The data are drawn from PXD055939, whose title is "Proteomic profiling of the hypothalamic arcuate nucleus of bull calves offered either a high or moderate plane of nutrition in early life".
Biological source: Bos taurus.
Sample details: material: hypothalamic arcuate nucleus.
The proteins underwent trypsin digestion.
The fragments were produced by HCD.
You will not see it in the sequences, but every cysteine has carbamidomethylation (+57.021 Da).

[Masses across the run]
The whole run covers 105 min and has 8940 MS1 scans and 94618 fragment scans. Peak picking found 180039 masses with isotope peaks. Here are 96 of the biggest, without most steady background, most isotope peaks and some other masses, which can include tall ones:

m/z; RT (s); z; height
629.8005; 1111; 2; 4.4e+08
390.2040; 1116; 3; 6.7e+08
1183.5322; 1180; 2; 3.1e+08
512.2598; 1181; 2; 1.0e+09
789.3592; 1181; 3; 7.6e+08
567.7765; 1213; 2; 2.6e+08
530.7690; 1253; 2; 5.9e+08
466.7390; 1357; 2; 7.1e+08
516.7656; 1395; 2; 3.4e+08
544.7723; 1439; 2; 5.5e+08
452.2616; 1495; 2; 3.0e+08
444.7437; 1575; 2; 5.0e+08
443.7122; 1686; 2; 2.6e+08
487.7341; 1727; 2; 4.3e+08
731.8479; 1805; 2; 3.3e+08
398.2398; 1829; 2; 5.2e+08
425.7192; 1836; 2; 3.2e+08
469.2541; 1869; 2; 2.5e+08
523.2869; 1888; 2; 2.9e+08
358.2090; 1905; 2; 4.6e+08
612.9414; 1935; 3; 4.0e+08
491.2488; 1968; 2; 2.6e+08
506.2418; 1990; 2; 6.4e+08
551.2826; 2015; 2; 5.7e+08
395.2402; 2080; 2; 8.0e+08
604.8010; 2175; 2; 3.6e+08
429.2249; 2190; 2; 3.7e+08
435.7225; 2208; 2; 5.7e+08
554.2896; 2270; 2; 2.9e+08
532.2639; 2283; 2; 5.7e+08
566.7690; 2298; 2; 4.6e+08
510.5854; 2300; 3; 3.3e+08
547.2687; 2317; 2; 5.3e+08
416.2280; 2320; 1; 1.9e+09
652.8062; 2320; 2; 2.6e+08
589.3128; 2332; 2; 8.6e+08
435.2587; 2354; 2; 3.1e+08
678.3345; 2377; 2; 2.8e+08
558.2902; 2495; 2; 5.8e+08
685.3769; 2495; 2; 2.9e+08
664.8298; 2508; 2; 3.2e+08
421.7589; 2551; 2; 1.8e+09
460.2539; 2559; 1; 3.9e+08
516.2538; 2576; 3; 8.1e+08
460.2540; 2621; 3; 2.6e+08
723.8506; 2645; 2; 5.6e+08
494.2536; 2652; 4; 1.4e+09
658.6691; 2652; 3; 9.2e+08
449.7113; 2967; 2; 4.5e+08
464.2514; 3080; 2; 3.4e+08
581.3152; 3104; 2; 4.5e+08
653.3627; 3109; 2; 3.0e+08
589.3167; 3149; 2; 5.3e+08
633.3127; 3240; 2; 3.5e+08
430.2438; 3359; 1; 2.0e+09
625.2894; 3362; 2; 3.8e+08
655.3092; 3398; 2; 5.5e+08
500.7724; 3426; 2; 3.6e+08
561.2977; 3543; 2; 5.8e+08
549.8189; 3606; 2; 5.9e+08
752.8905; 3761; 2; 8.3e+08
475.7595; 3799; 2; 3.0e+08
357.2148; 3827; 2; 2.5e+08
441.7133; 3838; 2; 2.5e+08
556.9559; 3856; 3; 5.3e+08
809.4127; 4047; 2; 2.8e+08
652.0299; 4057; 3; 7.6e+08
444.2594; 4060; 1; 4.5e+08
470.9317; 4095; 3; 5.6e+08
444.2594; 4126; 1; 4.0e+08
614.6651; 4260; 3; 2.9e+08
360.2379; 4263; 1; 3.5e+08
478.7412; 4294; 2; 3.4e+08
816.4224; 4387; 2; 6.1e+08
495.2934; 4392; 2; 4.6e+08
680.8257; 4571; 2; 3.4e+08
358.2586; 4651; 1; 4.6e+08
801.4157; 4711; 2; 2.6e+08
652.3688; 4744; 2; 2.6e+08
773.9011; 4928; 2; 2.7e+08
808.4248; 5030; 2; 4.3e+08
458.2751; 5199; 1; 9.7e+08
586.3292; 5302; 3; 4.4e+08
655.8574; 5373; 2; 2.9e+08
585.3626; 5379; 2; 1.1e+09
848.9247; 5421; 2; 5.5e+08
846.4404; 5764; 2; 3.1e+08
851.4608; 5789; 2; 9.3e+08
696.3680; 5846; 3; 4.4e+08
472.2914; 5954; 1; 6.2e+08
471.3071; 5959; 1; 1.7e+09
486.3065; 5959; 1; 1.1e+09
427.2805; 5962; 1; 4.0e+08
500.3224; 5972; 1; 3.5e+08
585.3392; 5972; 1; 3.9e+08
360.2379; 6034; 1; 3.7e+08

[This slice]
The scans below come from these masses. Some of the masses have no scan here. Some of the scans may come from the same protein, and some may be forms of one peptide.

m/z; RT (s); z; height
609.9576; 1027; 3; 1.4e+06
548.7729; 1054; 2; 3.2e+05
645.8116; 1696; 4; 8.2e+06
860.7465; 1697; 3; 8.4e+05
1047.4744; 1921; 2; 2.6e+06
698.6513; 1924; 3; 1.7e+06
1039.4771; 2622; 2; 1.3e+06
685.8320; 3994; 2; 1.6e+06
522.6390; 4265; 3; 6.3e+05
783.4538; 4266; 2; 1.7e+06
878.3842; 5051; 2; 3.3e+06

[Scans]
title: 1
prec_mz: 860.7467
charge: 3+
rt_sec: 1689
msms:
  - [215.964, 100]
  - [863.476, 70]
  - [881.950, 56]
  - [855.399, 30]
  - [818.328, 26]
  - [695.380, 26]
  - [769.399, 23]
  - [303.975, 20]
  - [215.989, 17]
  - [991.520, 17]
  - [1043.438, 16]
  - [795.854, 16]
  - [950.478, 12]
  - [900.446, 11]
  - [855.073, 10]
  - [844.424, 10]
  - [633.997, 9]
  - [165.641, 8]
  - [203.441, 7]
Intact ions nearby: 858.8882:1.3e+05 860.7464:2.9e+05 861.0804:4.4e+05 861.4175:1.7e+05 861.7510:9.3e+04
Interpretation: YSEATEHPGAPPSHQQPAPAPPSAR
Reliability: 0.90
Assignments: y7 at 695.380; y9 at 863.476; y10 at 991.520; y15++ at 769.399; y18++ at 881.950; y19++ at 950.478; b7 at 818.328; b10 at 1043.438; precursor-NH3+++ at 855.073

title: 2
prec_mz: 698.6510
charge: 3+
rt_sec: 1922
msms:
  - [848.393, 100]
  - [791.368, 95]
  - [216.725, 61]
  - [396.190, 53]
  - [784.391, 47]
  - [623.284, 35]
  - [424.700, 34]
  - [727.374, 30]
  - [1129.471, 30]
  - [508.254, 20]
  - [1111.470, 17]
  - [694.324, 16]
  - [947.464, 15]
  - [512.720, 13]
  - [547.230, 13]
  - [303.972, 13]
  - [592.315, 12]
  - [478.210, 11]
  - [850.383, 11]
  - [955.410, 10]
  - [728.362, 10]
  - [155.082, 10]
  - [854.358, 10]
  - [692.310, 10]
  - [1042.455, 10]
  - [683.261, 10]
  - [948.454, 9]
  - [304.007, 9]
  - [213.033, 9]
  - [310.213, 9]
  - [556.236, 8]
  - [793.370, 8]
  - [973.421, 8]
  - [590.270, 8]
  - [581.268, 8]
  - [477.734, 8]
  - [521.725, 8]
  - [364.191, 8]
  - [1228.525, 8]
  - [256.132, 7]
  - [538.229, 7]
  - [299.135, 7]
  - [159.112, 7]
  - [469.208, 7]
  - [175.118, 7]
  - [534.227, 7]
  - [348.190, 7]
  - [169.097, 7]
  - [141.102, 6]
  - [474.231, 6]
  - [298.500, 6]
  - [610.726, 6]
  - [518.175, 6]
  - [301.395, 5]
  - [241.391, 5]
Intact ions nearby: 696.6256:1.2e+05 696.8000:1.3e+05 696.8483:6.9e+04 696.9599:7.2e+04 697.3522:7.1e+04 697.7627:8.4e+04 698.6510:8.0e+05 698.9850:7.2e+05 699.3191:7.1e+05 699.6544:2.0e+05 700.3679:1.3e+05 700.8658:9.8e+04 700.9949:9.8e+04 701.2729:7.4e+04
Interpretation: SGPGPTSGSGSTSSVGPADSVM(ox)R
Reliability: 0.90
Assignments: y1 at 175.118; y4 at 508.254; y5 at 623.284; y6 at 694.324; y7 at 791.368; y8 at 848.393; y8++ at 424.700; y9 at 947.464; y9++ at 474.231; b4 at 299.135; b5 at 396.190; b12 at 973.421; y7-CH4SO at 727.374; y8-CH4SO at 784.391; b11-H2O at 854.358; b12-H2O at 955.410; b13-H2O at 1042.455; b14-H2O at 1129.471; b15-H2O at 1228.525; int(PA-CO) at 141.102; int(GP) at 155.082; int(PA) at 169.097; int(GPT) at 256.132

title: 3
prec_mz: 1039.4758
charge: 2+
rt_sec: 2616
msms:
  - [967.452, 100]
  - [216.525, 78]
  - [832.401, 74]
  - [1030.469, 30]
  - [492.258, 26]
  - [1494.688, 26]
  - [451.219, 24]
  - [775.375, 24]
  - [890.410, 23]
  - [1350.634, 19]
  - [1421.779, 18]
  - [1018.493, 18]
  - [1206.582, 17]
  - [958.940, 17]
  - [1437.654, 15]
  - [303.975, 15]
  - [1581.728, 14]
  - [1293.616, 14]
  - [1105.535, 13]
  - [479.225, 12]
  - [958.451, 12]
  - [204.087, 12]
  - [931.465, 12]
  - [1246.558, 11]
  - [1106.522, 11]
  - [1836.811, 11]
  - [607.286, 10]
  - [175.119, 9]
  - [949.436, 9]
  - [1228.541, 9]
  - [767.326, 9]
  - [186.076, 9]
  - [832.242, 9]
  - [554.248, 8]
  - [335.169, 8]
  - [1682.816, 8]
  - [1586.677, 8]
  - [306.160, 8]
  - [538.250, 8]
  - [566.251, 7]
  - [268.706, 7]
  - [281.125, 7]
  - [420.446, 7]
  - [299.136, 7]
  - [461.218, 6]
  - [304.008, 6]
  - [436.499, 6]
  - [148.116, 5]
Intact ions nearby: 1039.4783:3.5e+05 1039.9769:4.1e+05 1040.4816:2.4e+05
Compared with scan 2, this peptide measures about 15.99 Da lighter. Recurring here: scan 2's b4 and y1. Shifted by that mass: that scan's y4 to 492.258, y5 to 607.286, y7 to 775.375, y8 to 832.401, y9 to 931.465.
Interpretation: SGPGPTSGSGSTSSVGPADSVMR
Reliability: 0.99
Assignments: y1 at 175.119; y2 at 306.160; y4 at 492.258; y5 at 607.286; y7 at 775.375; y8 at 832.401; y9 at 931.465; y10 at 1018.493; y11 at 1105.535; y12 at 1206.582; y13 at 1293.616; y14 at 1350.634; y15 at 1437.654; y16 at 1494.688; y17 at 1581.728; y19++ at 890.410; y21++ at 967.452; b4 at 299.136; b15 at 1246.558; b19 at 1586.677; y21-H2O++ at 958.451; y21-NH3++ at 958.940; b4-H2O at 281.125; b6-H2O at 479.225; b7-H2O at 566.251; b10-H2O at 767.326; b15-H2O at 1228.541; precursor-H2O++ at 1030.469

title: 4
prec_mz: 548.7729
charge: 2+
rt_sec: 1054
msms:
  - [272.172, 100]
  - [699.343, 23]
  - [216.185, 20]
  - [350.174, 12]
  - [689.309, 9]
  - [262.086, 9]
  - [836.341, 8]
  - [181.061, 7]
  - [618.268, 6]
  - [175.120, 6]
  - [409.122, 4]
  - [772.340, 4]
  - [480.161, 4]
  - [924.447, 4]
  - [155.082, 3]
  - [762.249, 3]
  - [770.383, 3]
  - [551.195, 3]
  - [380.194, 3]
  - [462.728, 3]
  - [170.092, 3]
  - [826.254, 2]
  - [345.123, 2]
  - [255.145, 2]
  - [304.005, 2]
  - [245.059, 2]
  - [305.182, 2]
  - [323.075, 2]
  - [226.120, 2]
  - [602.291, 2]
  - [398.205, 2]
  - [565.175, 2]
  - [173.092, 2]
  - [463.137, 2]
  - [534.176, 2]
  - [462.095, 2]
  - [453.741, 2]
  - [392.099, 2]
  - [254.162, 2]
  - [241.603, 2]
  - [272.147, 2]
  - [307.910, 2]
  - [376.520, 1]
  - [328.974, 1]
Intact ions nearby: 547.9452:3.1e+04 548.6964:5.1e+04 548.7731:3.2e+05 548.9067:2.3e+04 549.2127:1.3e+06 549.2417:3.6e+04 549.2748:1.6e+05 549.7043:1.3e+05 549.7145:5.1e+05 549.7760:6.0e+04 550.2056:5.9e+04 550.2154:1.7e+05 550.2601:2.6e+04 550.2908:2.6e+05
Interpretation: ATGPAPGPSGER
Reliability: 0.90
Assignments: y1 at 175.120; y6 at 602.291; y7 at 699.343; y7++ at 350.174; y8 at 770.383; y10 at 924.447; y10++ at 462.728; b2 at 173.092; b5 at 398.205; b2-H2O at 155.082; b5-H2O at 380.194; int(GPA) at 226.120
Apparently also in the isolation window: NM(ox)M(ox)AACDPR, 2+, precursor 549.21. Ions: b2 at 262.086; y2 at 272.172; b3 at 409.122; b4 at 480.161; b5 at 551.195; y5 at 618.268; y6 at 689.309; b7 at 826.254; y7 at 836.341

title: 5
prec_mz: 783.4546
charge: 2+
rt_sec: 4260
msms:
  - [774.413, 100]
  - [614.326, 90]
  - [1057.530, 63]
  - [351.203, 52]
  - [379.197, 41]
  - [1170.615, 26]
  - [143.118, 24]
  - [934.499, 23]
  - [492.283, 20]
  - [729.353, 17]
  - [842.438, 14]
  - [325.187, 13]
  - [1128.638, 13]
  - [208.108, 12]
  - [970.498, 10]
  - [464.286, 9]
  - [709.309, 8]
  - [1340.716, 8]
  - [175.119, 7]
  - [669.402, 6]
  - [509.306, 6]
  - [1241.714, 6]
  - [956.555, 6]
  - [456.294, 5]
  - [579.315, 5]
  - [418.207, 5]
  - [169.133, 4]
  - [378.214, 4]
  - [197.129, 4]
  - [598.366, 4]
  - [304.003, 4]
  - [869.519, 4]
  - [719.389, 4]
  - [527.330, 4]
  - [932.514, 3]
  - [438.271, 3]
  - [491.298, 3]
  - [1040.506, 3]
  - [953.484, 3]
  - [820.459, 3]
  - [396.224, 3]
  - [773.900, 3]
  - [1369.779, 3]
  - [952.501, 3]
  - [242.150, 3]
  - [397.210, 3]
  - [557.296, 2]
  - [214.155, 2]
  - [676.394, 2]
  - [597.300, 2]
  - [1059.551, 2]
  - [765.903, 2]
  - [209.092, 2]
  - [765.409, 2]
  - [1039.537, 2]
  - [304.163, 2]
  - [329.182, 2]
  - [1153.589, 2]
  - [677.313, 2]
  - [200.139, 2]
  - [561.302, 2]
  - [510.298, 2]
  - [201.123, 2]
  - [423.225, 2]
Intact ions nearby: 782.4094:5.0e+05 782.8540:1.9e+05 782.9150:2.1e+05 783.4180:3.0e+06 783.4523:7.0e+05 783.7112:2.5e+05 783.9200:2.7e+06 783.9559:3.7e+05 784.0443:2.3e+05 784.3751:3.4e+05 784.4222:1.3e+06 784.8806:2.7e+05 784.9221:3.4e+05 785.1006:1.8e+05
Interpretation: PVQIATSSLAAAPALR
Reliability: 0.99
Assignments: y1 at 175.119; y4 at 456.294; y5 at 527.330; y6 at 598.366; y7 at 669.402; y9 at 869.519; y10 at 956.555; y12 at 1128.638; y13 at 1241.714; y14 at 1369.779; b2 at 197.129; b3 at 325.187; b4 at 438.271; b5 at 509.306; y5-NH3 at 510.298; y14-H2O++ at 676.394; b5-H2O at 491.298; b5-NH3 at 492.283; a2 at 169.133

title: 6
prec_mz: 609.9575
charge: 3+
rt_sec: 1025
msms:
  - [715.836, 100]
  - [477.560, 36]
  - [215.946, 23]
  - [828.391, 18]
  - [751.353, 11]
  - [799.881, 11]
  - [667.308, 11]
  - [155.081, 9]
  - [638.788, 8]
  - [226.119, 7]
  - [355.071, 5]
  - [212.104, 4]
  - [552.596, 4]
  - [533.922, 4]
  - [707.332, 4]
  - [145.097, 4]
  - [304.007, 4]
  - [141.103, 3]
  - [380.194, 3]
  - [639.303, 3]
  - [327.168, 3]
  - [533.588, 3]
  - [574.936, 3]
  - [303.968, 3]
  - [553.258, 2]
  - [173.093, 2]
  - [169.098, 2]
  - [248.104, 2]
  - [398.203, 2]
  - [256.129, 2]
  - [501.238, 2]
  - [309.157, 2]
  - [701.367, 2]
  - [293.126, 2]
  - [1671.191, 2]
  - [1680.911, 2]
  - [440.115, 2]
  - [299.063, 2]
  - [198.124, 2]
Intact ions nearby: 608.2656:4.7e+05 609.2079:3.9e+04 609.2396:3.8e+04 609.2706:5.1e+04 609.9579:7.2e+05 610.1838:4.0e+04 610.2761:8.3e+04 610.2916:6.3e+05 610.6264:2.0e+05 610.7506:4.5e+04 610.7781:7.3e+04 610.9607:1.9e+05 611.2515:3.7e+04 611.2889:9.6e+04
Against scan 4, the neutral mass is about 731.32 Da heavier. Recurring here: that scan's b2 and b5. Shifted by that mass, divided by the ion's charge: scan 4's y7++ to 715.836 (y15++ here), y10++ to 828.391 (y18++ here).
Interpretation: ATGPAPGPSGERESGASSGR
Reliability: 0.90
Assignments: y14++ at 667.308; y15++ at 715.836; y16++ at 751.353; y17++ at 799.881; y17+++ at 533.588; y18++ at 828.391; y18+++ at 552.596; b2 at 173.093; b4 at 327.168; b5 at 398.203; b2-H2O at 155.081; b3-H2O at 212.104; b4-H2O at 309.157; b5-H2O at 380.194; a2 at 145.097; int(PA-CO) at 141.103; int(PA) at 169.098; int(GPA) at 226.119; int(TGP) at 256.129; y17+++ isotope at 533.922

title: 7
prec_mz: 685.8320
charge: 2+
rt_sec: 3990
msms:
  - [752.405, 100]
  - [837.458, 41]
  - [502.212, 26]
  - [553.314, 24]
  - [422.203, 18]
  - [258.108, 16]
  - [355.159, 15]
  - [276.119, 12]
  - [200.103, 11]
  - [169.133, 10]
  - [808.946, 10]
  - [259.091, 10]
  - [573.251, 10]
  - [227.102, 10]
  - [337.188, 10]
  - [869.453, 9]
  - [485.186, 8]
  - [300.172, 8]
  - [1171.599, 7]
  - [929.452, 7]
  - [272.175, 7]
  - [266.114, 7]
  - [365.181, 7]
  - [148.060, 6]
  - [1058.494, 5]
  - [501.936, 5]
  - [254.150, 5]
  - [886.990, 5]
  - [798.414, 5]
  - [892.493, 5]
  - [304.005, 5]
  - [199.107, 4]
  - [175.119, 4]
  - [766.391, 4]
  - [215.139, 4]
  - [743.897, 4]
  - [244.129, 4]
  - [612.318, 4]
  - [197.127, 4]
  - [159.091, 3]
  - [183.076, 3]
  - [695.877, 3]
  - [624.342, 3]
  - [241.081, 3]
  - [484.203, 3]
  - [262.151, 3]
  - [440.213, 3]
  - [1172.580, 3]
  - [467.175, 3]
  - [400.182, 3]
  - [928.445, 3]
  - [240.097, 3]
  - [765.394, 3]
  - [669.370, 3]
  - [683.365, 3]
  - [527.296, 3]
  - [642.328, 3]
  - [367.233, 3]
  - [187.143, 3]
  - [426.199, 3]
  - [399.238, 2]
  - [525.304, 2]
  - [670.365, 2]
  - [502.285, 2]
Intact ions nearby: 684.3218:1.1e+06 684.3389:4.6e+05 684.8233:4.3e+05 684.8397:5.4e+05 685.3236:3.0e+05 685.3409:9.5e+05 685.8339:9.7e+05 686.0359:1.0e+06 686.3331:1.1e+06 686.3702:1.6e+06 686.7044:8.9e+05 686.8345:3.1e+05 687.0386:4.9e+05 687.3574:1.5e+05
Interpretation: WLVQAAEAPEQE
Reliability: 0.99
Assignments: y1 at 148.060; y2 at 276.119; y4 at 502.212; y5 at 573.251; b2 at 300.172; b3 at 399.238; b4 at 527.296; b6 at 669.370; b7 at 798.414; b8 at 869.453; y2-H2O at 258.108; y2-NH3 at 259.091; y4-H2O at 484.203; y4-NH3 at 485.186; a2 at 272.175; int(PEQ) at 355.159; int(QAAE) at 400.182; int(APEQ) at 426.199; immonium W at 159.091

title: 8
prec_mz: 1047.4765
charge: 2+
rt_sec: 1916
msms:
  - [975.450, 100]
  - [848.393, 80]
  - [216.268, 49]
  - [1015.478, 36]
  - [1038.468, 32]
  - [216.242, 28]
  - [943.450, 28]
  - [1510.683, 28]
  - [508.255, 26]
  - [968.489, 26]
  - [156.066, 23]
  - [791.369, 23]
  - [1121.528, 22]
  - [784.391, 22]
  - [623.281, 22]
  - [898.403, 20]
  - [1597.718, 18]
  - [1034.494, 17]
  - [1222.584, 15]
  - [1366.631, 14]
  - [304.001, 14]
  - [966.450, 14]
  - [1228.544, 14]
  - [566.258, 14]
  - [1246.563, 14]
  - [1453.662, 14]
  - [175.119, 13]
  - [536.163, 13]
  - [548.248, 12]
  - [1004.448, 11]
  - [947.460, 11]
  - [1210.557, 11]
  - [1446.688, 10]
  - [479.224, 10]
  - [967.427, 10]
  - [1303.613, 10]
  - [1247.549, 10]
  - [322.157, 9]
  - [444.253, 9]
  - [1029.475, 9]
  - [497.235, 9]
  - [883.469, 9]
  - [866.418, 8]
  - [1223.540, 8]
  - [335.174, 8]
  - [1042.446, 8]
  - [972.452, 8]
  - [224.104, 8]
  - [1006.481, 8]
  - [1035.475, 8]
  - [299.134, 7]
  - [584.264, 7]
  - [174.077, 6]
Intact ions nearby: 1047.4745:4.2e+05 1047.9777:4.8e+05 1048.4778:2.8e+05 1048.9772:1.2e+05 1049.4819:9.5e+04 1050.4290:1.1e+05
Same neutral mass as scan 2, in a different charge state and at about the same time. The peaks in common include that scan's b4, y1, y4, y5, y7, y8 and y9.
Interpretation: SGPGPTSGSGSTSSVGPADSVM(ox)R
Reliability: 0.99
Assignments: y1 at 175.119; y2 at 322.157; y4 at 508.255; y5 at 623.281; y7 at 791.369; y8 at 848.393; y9 at 947.460; y10 at 1034.494; y11 at 1121.528; y12 at 1222.584; y14 at 1366.631; y15 at 1453.662; y16 at 1510.683; y17 at 1597.718; y19++ at 898.403; y21++ at 975.450; b4 at 299.134; b6 at 497.235; b7 at 584.264; b15 at 1246.563; y8-CH4SO at 784.391; y9-CH4SO at 883.469; y16-CH4SO at 1446.688; y21-CH4SO++ at 943.450; y21-H2O++ at 966.450; b3-H2O at 224.104; b6-H2O at 479.224; b7-H2O at 566.258; b13-H2O at 1042.446; b15-H2O at 1228.544; precursor-CH4SO++ at 1015.478; precursor-H2O++ at 1038.468

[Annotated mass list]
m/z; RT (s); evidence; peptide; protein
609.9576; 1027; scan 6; ATGPAPGPSGERESGASSGR; MAP6
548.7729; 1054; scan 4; ATGPAPGPSGER; MAP6
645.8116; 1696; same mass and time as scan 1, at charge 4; YSEATEHPGAPPSHQQPAPAPPSAR; MAP6
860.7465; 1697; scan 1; YSEATEHPGAPPSHQQPAPAPPSAR; MAP6
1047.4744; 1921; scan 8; SGPGPTSGSGSTSSVGPADSVM(ox)R; MAP6
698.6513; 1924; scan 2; SGPGPTSGSGSTSSVGPADSVM(ox)R; MAP6
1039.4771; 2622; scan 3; SGPGPTSGSGSTSSVGPADSVMR; MAP6
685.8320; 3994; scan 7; WLVQAAEAPEQE; MAP6
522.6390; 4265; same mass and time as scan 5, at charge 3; PVQIATSSLAAAPALR; MAP6
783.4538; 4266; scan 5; PVQIATSSLAAAPALR; MAP6
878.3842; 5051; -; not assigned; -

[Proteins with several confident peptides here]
- Scans 1, 2, 3, 4, 5, 6, 7 and 8: 6 peptides of Microtubule associated protein 6 (MAP6, E1B919). These scans cover residues 33-57, 76-118, 173-188 and 255-266 of its 912 residues.